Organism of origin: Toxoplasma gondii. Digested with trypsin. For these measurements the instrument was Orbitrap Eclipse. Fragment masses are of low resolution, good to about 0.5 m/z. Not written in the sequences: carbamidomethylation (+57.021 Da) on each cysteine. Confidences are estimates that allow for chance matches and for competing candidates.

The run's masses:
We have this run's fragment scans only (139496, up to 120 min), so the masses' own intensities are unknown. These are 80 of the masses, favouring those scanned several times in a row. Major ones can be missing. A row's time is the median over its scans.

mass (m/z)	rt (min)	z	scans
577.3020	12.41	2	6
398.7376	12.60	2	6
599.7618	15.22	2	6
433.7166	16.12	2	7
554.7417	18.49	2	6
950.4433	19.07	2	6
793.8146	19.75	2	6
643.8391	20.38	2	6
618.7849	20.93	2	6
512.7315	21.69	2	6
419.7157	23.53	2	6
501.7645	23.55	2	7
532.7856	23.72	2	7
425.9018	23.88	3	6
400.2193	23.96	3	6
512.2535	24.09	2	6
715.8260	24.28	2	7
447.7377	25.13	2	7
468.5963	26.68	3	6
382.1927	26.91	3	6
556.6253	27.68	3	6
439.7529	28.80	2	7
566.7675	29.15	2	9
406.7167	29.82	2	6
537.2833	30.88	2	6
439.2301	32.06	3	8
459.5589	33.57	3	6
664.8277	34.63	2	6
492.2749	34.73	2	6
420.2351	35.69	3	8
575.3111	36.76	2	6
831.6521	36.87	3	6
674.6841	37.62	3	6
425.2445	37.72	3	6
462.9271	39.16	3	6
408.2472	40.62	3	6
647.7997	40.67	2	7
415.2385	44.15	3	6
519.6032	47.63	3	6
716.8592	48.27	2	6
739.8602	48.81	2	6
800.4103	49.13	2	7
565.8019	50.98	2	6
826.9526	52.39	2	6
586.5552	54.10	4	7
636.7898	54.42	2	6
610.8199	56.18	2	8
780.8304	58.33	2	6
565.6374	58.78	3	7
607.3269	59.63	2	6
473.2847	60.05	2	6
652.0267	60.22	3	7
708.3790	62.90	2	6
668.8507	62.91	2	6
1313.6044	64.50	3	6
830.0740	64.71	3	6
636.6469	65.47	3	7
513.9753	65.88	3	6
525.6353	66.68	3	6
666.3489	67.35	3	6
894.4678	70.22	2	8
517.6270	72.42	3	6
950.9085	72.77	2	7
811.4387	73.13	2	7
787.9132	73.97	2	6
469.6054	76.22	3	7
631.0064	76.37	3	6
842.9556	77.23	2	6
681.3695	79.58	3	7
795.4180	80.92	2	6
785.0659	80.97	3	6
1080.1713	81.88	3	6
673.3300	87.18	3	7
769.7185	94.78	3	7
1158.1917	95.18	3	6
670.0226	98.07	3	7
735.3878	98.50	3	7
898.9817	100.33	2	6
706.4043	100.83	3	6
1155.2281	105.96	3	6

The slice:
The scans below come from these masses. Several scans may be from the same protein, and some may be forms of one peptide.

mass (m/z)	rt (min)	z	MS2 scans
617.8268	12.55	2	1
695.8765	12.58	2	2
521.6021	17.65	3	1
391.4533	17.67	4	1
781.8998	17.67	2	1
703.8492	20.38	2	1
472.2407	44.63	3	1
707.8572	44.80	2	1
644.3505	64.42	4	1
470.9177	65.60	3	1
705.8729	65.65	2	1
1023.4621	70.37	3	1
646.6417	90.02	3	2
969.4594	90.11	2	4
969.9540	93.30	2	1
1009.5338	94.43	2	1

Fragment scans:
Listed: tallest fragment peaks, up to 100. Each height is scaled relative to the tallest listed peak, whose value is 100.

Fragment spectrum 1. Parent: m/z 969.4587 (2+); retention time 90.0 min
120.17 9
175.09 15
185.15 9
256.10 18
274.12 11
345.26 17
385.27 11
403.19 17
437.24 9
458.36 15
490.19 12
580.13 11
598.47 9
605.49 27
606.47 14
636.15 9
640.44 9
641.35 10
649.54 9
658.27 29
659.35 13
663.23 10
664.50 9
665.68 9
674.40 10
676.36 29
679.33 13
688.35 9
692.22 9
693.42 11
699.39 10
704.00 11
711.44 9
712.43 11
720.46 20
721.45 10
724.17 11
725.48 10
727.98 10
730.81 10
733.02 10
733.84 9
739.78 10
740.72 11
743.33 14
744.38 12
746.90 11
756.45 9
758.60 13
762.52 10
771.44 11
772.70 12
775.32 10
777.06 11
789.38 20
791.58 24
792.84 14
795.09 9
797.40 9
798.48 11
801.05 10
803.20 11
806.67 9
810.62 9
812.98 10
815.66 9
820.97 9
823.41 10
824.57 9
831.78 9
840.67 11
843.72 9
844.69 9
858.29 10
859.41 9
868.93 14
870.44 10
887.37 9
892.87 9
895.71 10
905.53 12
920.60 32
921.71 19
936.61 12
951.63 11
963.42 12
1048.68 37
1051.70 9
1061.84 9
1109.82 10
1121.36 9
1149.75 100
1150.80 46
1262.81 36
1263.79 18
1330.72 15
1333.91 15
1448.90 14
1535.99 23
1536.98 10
Interpreted peaks: y10 = 1149.75, y10 13C = 1150.80, y9 = 1048.68, y11 = 1262.81, y8 = 920.60, b7 = 676.36, b7-H2O = 658.27, y5 = 605.49, y7 = 791.58, y14 = 1535.99, b8 = 789.38, y6 = 720.46, y8 13C = 921.71, y11 13C = 1263.79, b3-H2O = 256.10, b4 = 403.19, y3 = 345.26, y4 = 458.36, y12 = 1333.91, y1 or a2 = 175.09, y13 = 1448.90, y5 13C = 606.47, b7-H2O 13C = 659.35, b5 = 490.19, b3 = 274.12, b8-H2O = 771.44, b4-H2O = 385.27, y14 13C = 1536.98, y6 13C = 721.45, imm F = 120.17, b2-H2O = 185.15
Shortlist:
1. DSAESDAITQEADFLGIR | confident, 99%
From: Kelch repeat and K+ channel tetramerization domain containing protein (TGRH88_068680, A0A7J6K2F7)

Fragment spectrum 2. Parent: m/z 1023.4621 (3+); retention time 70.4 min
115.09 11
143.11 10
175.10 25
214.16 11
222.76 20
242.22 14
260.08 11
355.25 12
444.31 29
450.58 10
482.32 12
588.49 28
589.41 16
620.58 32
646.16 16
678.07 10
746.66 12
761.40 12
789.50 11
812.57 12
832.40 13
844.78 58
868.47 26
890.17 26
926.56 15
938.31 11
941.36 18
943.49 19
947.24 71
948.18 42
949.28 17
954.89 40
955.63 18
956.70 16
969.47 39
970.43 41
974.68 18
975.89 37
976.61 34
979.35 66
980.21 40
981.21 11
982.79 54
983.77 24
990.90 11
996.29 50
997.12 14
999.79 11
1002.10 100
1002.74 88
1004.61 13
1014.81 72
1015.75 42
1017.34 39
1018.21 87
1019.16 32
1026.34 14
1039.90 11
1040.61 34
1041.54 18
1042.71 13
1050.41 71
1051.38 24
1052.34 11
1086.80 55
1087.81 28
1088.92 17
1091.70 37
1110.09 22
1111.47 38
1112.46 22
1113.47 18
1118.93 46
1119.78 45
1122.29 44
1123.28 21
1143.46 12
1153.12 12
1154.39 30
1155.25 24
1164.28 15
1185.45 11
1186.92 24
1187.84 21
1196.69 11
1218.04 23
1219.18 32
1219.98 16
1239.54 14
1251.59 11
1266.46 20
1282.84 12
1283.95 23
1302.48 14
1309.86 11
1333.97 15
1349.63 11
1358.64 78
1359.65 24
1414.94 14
Interpreted peaks: y18²⁺ = 1014.81, y19²⁺ = 1050.41, y17²⁺ = 979.35, y20²⁺ = 1118.93, b10 = 969.47, parent-H2O³⁺ = 1017.34, b12 = 1111.47, y27³⁺ = 975.89, b11 = 1040.61, y10²⁺ or y16³⁺ = 620.58, y21²⁺ = 1154.39, y3 = 444.31, y1 = 175.10, b12 13C = 1112.46, y3²⁺ = 222.76, b11 13C = 1041.54, y24²⁺ = 1333.97, y10 = 1239.54, b9 = 832.40, y8²⁺ = 482.32, b8 = 761.40, y28³⁺ = 999.79, a2 = 115.09, y11²⁺ or b14²⁺ = 678.07, b2 = 143.11
Shortlist:
1. AASGDTEEAHAAPFASAEDFETM(ox)VGDLRR selected as M+1 | probable, 90%
From: Kelch repeat and K+ channel tetramerization domain containing protein (TGRH88_068680, A0A7J6K2F7)

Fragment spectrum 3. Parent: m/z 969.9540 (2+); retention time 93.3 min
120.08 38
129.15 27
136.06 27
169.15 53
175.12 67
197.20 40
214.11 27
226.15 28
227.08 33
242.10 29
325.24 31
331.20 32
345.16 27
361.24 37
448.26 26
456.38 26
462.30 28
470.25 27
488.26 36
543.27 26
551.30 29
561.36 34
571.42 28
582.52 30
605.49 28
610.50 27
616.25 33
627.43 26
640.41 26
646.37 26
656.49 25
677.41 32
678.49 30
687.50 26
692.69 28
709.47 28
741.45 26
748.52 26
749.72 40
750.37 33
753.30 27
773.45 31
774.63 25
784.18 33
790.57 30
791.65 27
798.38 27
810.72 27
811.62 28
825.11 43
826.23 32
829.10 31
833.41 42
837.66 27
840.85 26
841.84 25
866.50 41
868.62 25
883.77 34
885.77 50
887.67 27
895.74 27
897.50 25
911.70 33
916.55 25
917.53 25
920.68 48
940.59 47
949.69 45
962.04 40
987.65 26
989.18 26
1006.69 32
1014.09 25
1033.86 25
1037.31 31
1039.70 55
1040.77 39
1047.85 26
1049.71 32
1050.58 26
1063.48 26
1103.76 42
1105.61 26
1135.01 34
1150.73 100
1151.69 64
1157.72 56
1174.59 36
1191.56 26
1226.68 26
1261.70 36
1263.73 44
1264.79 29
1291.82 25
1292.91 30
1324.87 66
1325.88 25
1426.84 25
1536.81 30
Interpreted peaks: y1 = 175.12, y8 = 1039.70, y7 = 940.59, y8 13C = 1040.77, y2 = 361.24, y4 = 561.36, b5-H2O = 582.52, b2 = 242.10, y6 = 811.62, imm Y = 136.06, a2 = 214.11, y3 = 448.26
Shortlist:
1. LQQDDNWVESYLSWR | likely, 80%
2. another sequence or form | unlikely, 20%

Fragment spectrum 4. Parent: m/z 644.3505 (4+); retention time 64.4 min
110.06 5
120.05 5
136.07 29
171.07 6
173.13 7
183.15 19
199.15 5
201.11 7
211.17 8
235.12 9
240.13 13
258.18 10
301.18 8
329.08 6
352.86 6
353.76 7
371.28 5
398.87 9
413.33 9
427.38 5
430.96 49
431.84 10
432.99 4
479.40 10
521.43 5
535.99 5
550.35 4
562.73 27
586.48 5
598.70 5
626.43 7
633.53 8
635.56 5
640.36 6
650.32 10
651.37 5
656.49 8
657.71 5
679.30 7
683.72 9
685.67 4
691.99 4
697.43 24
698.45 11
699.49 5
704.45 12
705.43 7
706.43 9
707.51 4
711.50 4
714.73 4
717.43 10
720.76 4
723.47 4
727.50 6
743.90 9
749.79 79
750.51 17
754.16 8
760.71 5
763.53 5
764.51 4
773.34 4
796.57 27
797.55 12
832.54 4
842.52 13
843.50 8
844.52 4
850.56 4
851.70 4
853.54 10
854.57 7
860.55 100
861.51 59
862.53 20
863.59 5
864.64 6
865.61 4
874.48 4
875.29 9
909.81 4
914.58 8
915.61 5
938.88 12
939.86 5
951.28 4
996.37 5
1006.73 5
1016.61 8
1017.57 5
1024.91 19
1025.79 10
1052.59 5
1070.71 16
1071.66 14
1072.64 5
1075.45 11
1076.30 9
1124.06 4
Interpreted peaks: y23³⁺ = 749.79, y21²⁺ = 1024.91, b2-H2O = 183.15, b3-H2O = 240.13, y19²⁺ = 938.88, y22²⁺ = 1075.45, b3 = 258.18, y22³⁺ = 717.43, y21³⁺ = 683.72, a4 = 301.18, y6 = 656.49, y14²⁺ = 754.16, a2 = 173.13, b2 = 201.11, y7 = 727.50, y8 = 864.64, imm H = 110.06, y17²⁺ = 874.48
Shortlist:
1. LSGAPTGDGAGALHALHALHAPVLAEK | confident, 99%
From: Kelch repeat and K+ channel tetramerization domain containing protein (TGRH88_068680, A0A7J6K2F7)

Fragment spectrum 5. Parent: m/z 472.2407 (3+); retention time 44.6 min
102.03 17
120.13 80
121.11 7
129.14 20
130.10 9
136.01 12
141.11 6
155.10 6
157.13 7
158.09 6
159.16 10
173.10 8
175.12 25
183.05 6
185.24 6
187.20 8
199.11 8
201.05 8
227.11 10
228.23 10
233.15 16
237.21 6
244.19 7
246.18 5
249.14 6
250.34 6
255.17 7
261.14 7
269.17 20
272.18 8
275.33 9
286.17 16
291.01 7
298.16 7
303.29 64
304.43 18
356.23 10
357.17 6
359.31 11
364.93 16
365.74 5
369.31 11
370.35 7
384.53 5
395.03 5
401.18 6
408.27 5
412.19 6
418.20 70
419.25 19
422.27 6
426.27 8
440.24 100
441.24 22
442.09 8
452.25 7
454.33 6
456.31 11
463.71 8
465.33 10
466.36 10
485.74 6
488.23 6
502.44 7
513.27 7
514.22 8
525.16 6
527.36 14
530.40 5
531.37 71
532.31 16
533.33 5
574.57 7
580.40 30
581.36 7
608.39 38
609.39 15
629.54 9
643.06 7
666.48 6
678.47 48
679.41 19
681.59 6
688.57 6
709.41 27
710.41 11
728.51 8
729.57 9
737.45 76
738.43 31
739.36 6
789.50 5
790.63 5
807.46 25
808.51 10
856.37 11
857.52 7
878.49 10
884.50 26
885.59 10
Interpreted peaks: b4 = 440.24, imm F = 120.13, b7 = 737.45, y5 = 531.37, y4 = 418.20, y3 = 303.29, y6 = 678.47, b6 = 608.39, b7 13C = 738.43, b8 = 884.50, y7 = 807.46, y1 = 175.12, b4 13C = 441.24, b2-NH3 or b5²⁺ = 269.17, a1 = 129.14, y4 13C = 419.25, y6 13C = 679.41, b2 = 286.17, y5 13C = 532.31, b6 13C = 609.39, b7²⁺ = 369.31, y8 = 878.49, y7 13C = 808.51, y2-H2O = 228.23, parent-H2O³⁺ = 466.36, b8 13C = 885.59, y1-H2O = 157.13, b4-H2O = 422.27, y2 = 246.18
Shortlist:
1. REPGPAEFLDGAR | confident, 99%
From: Kelch repeat and K+ channel tetramerization domain containing protein (TGRH88_068680, A0A7J6K2F7)

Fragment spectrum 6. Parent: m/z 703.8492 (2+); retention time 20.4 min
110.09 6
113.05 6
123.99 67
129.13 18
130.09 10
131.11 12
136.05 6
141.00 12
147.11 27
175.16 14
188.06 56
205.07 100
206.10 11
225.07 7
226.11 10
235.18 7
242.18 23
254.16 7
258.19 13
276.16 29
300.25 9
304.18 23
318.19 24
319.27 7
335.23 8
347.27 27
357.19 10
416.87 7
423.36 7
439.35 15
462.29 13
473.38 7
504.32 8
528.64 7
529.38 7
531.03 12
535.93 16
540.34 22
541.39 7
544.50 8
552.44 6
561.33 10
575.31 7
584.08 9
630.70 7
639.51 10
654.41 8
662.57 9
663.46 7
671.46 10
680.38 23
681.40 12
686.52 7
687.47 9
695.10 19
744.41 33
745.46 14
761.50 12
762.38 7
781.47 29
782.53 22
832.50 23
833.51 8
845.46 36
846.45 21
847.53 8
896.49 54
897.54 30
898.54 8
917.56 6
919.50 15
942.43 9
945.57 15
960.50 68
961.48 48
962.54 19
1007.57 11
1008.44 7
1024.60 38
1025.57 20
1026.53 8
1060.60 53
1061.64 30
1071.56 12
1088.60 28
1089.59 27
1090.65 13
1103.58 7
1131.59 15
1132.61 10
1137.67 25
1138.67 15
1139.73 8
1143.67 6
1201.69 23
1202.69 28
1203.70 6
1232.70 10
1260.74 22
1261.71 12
Interpreted peaks: b9 = 1060.60, b6-NH3 = 744.41, b9 13C = 1061.64, y2 = 276.16, y3 = 347.27, y1 = 147.11, b2 = 304.18, b7 = 832.50, b11 = 1260.74, y8 = 846.45, parent-H2O²⁺ = 695.10, y1-H2O = 129.13, b10 = 1131.59, b8 = 945.57, b6-NH3 13C = 745.46, y2-H2O = 258.19, y4 = 462.29, b11 13C = 1261.71, b6 = 761.50, b4 = 561.33, b10 13C = 1132.61, y8 13C = 847.53, b7 13C = 833.51, y5 = 575.31, b6 13C = 762.38, a8 = 917.56, y10²⁺ = 552.44
Shortlist:
1. FRQEAEALDAEK | confident, 99%
From: Kelch repeat and K+ channel tetramerization domain containing protein (TGRH88_068680, A0A7J6K2F7)

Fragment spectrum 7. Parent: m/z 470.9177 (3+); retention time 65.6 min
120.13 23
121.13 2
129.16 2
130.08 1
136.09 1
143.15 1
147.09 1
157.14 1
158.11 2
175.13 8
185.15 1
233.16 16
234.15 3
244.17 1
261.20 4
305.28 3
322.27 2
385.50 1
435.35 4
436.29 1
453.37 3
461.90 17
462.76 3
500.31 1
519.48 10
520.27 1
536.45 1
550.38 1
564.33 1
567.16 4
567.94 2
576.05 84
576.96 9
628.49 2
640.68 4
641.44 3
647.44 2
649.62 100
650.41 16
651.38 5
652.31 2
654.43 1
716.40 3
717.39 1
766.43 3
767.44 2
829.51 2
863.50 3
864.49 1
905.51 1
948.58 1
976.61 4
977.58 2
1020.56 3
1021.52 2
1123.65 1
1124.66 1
Interpreted peaks: y10²⁺ = 649.62, y9²⁺ = 576.05, imm F = 120.13, y7²⁺ = 461.90, a2 = 233.16, y8²⁺ = 519.48, y1 = 175.13, b2 = 261.20, y3 = 435.35, b8 = 976.61, y8-NH3 = 1020.56, y6 = 766.43, y2-NH3 = 305.28, b7-H2O = 829.51, b8 13C = 977.58, y1-NH3 = 158.11, y8-NH3 13C = 1021.52, y6 13C = 767.44, y3 13C = 436.29
Shortlist:
1. IFLDRDSELFR | confident, 99%
From: Kelch repeat and K+ channel tetramerization domain containing protein (TGRH88_068680, A0A7J6K2F7)

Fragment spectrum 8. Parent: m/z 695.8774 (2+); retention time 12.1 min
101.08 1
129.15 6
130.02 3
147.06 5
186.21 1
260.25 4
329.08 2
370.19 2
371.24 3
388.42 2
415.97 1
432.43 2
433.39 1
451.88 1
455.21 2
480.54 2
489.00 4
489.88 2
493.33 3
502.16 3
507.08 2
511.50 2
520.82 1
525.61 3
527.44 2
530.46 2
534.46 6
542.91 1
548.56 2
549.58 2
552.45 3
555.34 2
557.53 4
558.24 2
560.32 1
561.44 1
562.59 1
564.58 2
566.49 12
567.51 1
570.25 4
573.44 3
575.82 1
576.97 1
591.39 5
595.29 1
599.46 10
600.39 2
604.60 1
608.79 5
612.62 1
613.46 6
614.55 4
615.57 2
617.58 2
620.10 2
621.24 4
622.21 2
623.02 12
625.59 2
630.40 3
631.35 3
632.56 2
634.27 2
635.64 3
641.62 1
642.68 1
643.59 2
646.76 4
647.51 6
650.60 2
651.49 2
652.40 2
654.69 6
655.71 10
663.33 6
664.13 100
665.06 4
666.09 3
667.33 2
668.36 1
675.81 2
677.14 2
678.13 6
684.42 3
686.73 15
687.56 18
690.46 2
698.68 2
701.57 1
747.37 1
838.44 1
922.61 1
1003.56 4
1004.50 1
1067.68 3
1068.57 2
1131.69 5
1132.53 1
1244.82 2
Interpreted peaks: parent-H2O²⁺ = 686.73, b11²⁺ = 623.02, b10²⁺ = 566.49, y1 = 147.06, b10 = 1131.69, y2 = 260.25, b9 = 1003.56, b6 = 684.42, y3-NH3 = 371.24, y6-NH3 = 690.46, b5 = 555.34, b10 13C = 1132.53, b9 13C = 1004.50
Shortlist:
1. RKAQAEM(ox)ATQIK | probable, 90%
From: Kelch repeat and K+ channel tetramerization domain containing protein (TGRH88_068680, A0A7J6K2F7)

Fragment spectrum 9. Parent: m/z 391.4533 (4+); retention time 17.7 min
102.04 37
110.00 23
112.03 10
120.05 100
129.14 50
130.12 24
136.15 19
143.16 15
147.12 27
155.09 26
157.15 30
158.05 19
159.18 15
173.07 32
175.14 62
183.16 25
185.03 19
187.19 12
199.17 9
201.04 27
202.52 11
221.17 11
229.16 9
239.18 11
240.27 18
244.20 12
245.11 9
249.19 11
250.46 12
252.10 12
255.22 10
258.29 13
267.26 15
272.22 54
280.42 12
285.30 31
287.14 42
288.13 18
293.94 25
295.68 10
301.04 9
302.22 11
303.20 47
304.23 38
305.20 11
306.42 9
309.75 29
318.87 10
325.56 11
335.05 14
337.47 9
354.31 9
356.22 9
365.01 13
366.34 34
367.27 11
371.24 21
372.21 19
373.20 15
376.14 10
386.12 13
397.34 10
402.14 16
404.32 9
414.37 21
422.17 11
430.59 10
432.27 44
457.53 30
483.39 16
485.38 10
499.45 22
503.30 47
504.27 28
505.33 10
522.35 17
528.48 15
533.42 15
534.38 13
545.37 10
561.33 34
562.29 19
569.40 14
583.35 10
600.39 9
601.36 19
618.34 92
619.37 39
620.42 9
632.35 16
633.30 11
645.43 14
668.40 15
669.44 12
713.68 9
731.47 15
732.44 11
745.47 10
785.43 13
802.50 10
Relative to scan 6, the neutral mass is about 156.10 Da heavier. Recurring here: that scan's b4. Shifted by that mass: scan 6's y1 to 303.20 (y2 here), y3 to 503.30 (y4 here), y4 to 618.34 (y5 here), y5 to 731.47 (y6 here).
Interpreted peaks: imm F = 120.05, y5 = 618.34, y1 = 175.14, y2 = 303.20, y4 = 503.30, y3 or b3 = 432.27, b2-NH3 = 287.14, y5 13C = 619.37, b4 = 561.33, y6²⁺ = 366.34, y2-H2O = 285.30, y1-H2O = 157.15, y5-NH3 = 601.36, b5 = 632.35, y6 = 731.47, y7 = 802.50
Shortlist:
1. FRQEAEALDAEKR | confident, 99%
From: Kelch repeat and K+ channel tetramerization domain containing protein (TGRH88_068680, A0A7J6K2F7)

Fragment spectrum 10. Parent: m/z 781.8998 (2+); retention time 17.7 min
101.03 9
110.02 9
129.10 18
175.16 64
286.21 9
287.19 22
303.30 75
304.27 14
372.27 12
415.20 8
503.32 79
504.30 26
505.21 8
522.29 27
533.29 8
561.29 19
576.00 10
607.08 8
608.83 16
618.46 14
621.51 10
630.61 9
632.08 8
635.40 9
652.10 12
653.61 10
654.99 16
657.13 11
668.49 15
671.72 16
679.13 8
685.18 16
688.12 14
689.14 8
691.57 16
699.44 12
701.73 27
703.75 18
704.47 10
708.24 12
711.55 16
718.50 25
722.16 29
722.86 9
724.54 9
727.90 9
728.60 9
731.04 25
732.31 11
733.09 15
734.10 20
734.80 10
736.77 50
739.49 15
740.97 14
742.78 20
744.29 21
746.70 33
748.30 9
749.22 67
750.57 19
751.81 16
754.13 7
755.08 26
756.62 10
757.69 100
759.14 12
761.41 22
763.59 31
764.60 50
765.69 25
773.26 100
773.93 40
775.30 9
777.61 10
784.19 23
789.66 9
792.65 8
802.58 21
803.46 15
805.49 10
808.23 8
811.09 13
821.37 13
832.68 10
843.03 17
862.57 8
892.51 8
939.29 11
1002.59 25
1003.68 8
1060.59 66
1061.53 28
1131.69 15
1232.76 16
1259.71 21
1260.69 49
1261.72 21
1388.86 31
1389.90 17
The same neutral mass as scan 9, at another charge and at about the same time. Shared peaks include that scan's b4, y1, y2, y4, y5 and y7.
Interpreted peaks: parent-H2O²⁺ = 773.26, y4 = 503.32, y2 = 303.30, b9 = 1060.59, y1 = 175.16, b11 = 1260.69, b12 = 1388.86, b9 13C = 1061.53, y4 13C = 504.30, y9 = 1002.59, b2-NH3 = 287.19, b6 = 761.41, b11 13C = 1261.72, y11 = 1259.71, y7 = 802.58, b4 = 561.29, b12 13C = 1389.90, y10 or b10 = 1131.69, b2 = 304.27, y5 = 618.46, y11²⁺ = 630.61, b2-H2O or y2-NH3 = 286.21, a4 = 533.29, y9 13C = 1003.68
Shortlist:
1. FRQEAEALDAEKR | confident, 99%
From: Kelch repeat and K+ channel tetramerization domain containing protein (TGRH88_068680, A0A7J6K2F7)

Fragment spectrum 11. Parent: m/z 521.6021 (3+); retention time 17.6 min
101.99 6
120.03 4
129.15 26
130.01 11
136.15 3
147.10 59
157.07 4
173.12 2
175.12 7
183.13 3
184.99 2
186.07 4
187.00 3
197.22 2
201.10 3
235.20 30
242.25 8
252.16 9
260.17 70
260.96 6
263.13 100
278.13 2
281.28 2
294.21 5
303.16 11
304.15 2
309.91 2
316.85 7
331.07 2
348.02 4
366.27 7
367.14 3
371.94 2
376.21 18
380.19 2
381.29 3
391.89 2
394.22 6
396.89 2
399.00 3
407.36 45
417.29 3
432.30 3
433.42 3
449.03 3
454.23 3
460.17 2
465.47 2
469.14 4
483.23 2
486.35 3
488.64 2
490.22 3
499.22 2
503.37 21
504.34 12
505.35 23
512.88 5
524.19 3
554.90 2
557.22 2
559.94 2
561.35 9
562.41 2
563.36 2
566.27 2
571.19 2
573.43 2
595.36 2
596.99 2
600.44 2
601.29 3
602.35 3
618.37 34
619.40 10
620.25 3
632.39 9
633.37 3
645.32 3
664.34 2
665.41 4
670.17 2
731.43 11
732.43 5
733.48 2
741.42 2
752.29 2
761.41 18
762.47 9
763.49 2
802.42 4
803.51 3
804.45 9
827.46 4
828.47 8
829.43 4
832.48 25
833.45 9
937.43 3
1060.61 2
The same neutral mass as scan 9, at another charge and at about the same time. Shared peaks include scan 9's b5, y1, y2, y4, y5, y6, y6²⁺ and y7.
Interpreted peaks: y5 = 618.37, b7 = 832.48, y4 = 503.37, b6 = 761.41, y6 = 731.43, y2 = 303.16, y5 13C = 619.40, b6 13C = 762.47, b7 13C = 833.45, b5 = 632.39, a7 = 804.45, b4 = 561.35, y4²⁺ = 252.16, y6²⁺ = 366.27, y1 = 175.12, y6 13C = 732.43, y7 = 802.42, b6²⁺ = 381.29, y4-NH3 = 486.35, b5 13C = 633.37, b4 13C = 562.41, b9 = 1060.61
Shortlist:
1. FRQEAEALDAEKR | confident, 99%
From: Kelch repeat and K+ channel tetramerization domain containing protein (TGRH88_068680, A0A7J6K2F7)

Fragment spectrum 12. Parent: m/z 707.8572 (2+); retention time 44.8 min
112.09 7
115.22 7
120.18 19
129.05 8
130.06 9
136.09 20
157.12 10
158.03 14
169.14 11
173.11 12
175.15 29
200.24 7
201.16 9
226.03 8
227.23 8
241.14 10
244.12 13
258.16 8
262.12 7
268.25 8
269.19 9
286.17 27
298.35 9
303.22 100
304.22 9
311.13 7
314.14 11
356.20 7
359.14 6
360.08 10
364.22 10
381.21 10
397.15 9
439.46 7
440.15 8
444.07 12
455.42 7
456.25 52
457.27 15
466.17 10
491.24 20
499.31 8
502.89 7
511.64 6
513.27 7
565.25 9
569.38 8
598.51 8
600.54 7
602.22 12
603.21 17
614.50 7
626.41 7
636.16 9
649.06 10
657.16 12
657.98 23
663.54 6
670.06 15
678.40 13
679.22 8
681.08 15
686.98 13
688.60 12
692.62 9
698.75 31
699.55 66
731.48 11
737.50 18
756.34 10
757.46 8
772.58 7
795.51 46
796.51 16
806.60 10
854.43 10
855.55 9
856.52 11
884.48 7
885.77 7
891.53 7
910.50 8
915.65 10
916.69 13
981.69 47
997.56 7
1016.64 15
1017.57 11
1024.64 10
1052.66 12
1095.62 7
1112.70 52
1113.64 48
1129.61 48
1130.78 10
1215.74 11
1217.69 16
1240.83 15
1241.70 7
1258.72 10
Same neutral mass as scan 5, at another charge and at about the same time. Recurring here: scan 5's b2, b7, b8, y1, y3 and y6.
Interpreted peaks: y3 = 303.22, b10 = 1112.70, y11 = 1129.61, parent-H2O²⁺ = 698.75, y1 = 175.15, b2 = 286.17, imm F = 120.18, b7 = 737.50, y6 = 678.40, a8 = 856.52, y12 = 1258.72, y1-H2O = 157.12, y11 13C = 1130.78, b2-NH3 = 269.19, a2 = 258.16, b4 or y8²⁺ = 440.15, b2-H2O = 268.25, b8 = 884.48, y5-H2O = 513.27, b9 = 997.56, b10-NH3 = 1095.62
Shortlist:
1. REPGPAEFLDGAR | confident, 99%
From: Kelch repeat and K+ channel tetramerization domain containing protein (TGRH88_068680, A0A7J6K2F7)

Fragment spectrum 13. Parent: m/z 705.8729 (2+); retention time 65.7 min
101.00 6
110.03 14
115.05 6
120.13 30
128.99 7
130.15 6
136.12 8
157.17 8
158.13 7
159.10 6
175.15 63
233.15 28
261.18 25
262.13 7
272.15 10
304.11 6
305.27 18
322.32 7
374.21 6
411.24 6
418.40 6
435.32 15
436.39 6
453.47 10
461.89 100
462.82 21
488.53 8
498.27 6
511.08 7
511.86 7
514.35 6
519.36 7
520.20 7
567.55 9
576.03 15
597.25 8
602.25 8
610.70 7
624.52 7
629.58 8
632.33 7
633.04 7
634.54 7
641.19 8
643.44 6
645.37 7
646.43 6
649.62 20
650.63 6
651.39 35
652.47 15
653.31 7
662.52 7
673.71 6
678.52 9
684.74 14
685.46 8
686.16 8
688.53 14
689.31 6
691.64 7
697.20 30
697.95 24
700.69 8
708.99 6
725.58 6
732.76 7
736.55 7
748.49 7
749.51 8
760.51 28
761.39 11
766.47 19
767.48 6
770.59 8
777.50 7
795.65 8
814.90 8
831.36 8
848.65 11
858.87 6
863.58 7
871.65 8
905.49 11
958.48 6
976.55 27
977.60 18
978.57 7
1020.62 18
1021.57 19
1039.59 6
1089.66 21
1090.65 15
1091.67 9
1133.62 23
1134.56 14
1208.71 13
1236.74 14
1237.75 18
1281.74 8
The same neutral mass as scan 7, in a different charge state and at about the same time. The peaks in common include that scan's b8, y1, y3, y6, y7²⁺, y8²⁺, y9²⁺ and y10²⁺.
Interpreted peaks: y7²⁺ = 461.89, y1 = 175.15, y5 = 651.39, parent-H2O²⁺ = 697.20, imm F = 120.13, b6 = 760.51, a2 = 233.15, b8 = 976.55, b2 = 261.18, y9-NH3 = 1133.62, b9 = 1089.66, y10²⁺ = 649.62, y6 = 766.47, b8 13C = 977.60, y2-NH3 = 305.27, y8-NH3 = 1020.62, y3 = 435.32, b9 13C = 1090.65, y9²⁺ = 576.03, y5 13C = 652.47, b10 = 1236.74, y9-NH3 13C = 1134.56, a10 = 1208.71, b6 13C = 761.39, y7-NH3 = 905.49, y1-H2O = 157.17, b5 = 645.37, y8²⁺ = 519.36, y6-H2O = 748.49, y2 = 322.32, b8-H2O = 958.48, b3 = 374.21, y3 13C = 436.39, y6 13C = 767.48
Shortlist:
1. IFLDRDSELFR | confident, 99%
From: Kelch repeat and K+ channel tetramerization domain containing protein (TGRH88_068680, A0A7J6K2F7)

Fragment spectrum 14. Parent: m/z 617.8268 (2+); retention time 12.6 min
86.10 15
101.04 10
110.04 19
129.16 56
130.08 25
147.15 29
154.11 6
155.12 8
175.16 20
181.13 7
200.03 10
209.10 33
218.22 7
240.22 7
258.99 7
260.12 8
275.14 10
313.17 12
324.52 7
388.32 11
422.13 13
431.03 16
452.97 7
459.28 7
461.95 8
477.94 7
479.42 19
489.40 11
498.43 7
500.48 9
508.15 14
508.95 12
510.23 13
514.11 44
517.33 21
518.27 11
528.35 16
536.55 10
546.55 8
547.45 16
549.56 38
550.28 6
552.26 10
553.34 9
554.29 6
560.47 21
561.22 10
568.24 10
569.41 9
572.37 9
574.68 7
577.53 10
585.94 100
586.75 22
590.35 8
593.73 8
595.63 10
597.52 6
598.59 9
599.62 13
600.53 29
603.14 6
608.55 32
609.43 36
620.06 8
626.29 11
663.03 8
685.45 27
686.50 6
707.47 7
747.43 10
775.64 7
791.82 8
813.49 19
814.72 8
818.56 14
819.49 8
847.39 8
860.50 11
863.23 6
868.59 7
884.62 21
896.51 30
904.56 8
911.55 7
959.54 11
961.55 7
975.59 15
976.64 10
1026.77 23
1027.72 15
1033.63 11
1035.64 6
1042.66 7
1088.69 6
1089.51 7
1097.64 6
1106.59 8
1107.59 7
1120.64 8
Against scan 8, this peptide measures about 156.10 Da lighter. Shared peaks include scan 8's y1 and y2. Shifted by that mass: that scan's b6 to 528.35 (b5 here), b9 to 847.39 (b8 here), b10 to 975.59 (b9 here).
Interpreted peaks: y1-H2O = 129.16, parent-H2O²⁺ = 608.55, y1 = 147.15, y5 = 560.47, b5 = 528.35, imm L/I = 86.10, b9 = 975.59, b5-H2O = 510.23, y3 = 388.32, y4 = 489.40, a1 = 101.04, b2 = 200.03, b9 13C = 976.64, y10 = 1106.59, b8 = 847.39, y2 = 260.12, y10 13C = 1107.59, y10-NH3 = 1089.51, y6 = 707.47, y9 = 1035.64
Shortlist:
1. KAQAEM(ox)ATQIK | confident, 99%
From: Kelch repeat and K+ channel tetramerization domain containing protein (TGRH88_068680, A0A7J6K2F7)

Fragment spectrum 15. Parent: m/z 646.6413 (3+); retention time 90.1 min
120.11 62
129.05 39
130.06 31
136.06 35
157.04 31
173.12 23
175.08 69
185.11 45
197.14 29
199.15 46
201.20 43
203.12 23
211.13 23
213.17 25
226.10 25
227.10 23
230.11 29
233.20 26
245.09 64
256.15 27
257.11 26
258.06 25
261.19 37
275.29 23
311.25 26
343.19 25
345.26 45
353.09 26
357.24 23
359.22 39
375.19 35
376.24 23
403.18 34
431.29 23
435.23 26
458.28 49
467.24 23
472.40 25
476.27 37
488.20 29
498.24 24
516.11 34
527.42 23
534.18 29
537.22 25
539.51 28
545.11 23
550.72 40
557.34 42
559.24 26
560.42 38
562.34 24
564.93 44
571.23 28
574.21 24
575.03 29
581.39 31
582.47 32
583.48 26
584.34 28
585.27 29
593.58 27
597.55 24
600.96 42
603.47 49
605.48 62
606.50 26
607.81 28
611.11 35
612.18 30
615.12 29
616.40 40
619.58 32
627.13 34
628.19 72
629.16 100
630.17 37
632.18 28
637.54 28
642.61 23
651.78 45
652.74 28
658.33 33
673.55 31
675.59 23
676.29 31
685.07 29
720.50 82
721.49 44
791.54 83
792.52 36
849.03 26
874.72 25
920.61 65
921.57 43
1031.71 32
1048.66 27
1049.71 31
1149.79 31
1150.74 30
The same neutral mass as scan 1, at another charge and at about the same time. The peaks in common include scan 1's y3, y4, y5, y6, y7, y8, y9 and y10.
Interpreted peaks: y7 = 791.54, y6 = 720.50, y1 or a2 = 175.08, y8 = 920.61, imm F = 120.11, y5 = 605.48, y4 = 458.28, b2-H2O = 185.11, y3 = 345.26, y6 13C = 721.49, y8 13C = 921.57, b12-H2O²⁺ = 600.96, y7 13C = 792.52, b4 = 403.18, b7-H2O or b13-H2O²⁺ = 658.33, y10 = 1149.79, b7 = 676.29, y11²⁺ = 632.18, b3-H2O = 256.15, y9 = 1048.66, y5 13C = 606.50, b2 = 203.12
Shortlist:
1. DSAESDAITQEADFLGIR | confident, 99%
From: Kelch repeat and K+ channel tetramerization domain containing protein (TGRH88_068680, A0A7J6K2F7)

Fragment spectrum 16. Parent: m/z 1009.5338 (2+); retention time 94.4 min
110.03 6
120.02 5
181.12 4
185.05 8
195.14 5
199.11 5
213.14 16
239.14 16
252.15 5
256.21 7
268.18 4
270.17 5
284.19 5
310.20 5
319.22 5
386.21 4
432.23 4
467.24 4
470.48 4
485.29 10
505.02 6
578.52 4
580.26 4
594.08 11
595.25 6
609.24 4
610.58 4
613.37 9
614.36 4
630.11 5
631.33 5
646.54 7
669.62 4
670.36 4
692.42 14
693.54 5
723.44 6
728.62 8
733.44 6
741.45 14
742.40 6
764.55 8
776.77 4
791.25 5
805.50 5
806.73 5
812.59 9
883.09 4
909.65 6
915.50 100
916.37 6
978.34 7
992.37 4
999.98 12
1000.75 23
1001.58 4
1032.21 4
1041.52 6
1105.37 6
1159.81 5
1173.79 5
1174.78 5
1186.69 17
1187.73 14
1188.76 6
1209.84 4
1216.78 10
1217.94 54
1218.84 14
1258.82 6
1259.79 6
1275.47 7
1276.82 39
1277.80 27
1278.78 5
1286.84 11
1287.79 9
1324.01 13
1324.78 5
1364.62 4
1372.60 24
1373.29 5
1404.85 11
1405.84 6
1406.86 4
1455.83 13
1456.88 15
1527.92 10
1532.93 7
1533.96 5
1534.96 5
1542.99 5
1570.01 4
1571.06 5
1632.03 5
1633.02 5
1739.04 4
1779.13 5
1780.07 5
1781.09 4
Interpreted peaks: y12 = 1276.82, y12 13C = 1277.80, b2 = 239.14, b13-NH3 13C = 1456.88, b6 = 741.45, b13-NH3 = 1455.83, parent-H2O²⁺ = 999.98, y13 = 1404.85, b4 = 485.29, b5 = 613.37, y14 = 1532.93, y6 = 646.54, y13 13C = 1405.84, y12-H2O = 1258.82, b6 13C = 742.40, b6-H2O = 723.44, y16 = 1779.13, y14 13C = 1533.96, y16 13C = 1780.07, y3 = 319.22, y15 = 1632.03, y15 13C = 1633.02, b3 = 386.21, b4-H2O = 467.24, b5 13C = 614.36, y4 = 432.23
Shortlist:
1. HTFVQQPGSFLETLLSGR selected as M+1 | probable, 85%
2. another sequence or form | unlikely, 15%
From: Kelch repeat and K+ channel tetramerization domain containing protein (TGRH88_068680, A0A7J6K2F7)

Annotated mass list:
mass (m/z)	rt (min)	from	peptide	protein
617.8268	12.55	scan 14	KAQAEM(ox)ATQIK	Kelch repeat and K+ channel tetramerization domain containing protein (A0A7J6K2F7)
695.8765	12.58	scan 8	RKAQAEM(ox)ATQIK	Kelch repeat and K+ channel tetramerization domain containing protein (A0A7J6K2F7)
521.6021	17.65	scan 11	FRQEAEALDAEKR	Kelch repeat and K+ channel tetramerization domain containing protein (A0A7J6K2F7)
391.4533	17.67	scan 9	FRQEAEALDAEKR	Kelch repeat and K+ channel tetramerization domain containing protein (A0A7J6K2F7)
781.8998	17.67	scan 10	FRQEAEALDAEKR	Kelch repeat and K+ channel tetramerization domain containing protein (A0A7J6K2F7)
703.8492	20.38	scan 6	FRQEAEALDAEK	Kelch repeat and K+ channel tetramerization domain containing protein (A0A7J6K2F7)
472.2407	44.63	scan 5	REPGPAEFLDGAR	Kelch repeat and K+ channel tetramerization domain containing protein (A0A7J6K2F7)
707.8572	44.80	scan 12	REPGPAEFLDGAR	Kelch repeat and K+ channel tetramerization domain containing protein (A0A7J6K2F7)
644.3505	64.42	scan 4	LSGAPTGDGAGALHALHALHAPVLAEK	Kelch repeat and K+ channel tetramerization domain containing protein (A0A7J6K2F7)
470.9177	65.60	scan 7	IFLDRDSELFR	Kelch repeat and K+ channel tetramerization domain containing protein (A0A7J6K2F7)
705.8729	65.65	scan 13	IFLDRDSELFR	Kelch repeat and K+ channel tetramerization domain containing protein (A0A7J6K2F7)
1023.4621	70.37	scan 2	AASGDTEEAHAAPFASAEDFETM(ox)VGDLRR selected as M+1	Kelch repeat and K+ channel tetramerization domain containing protein (A0A7J6K2F7)
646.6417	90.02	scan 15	DSAESDAITQEADFLGIR	Kelch repeat and K+ channel tetramerization domain containing protein (A0A7J6K2F7)
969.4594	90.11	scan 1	DSAESDAITQEADFLGIR	Kelch repeat and K+ channel tetramerization domain containing protein (A0A7J6K2F7)
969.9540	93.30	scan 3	LQQDDNWVESYLSWR (uncertain)	-
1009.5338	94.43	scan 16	HTFVQQPGSFLETLLSGR selected as M+1	Kelch repeat and K+ channel tetramerization domain containing protein (A0A7J6K2F7)

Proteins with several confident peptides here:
- Scans 1, 2, 4, 5, 6, 7, 8, 9, 10, 11, 12, 13, 14, 15 and 16: 10 peptides of Kelch repeat and K+ channel tetramerization domain containing protein (TGRH88_068680, A0A7J6K2F7). These scans cover residues 239-278, 288-316, 370-381, 419-431, 458-475, 486-496 and 513-530 of its 818 residues.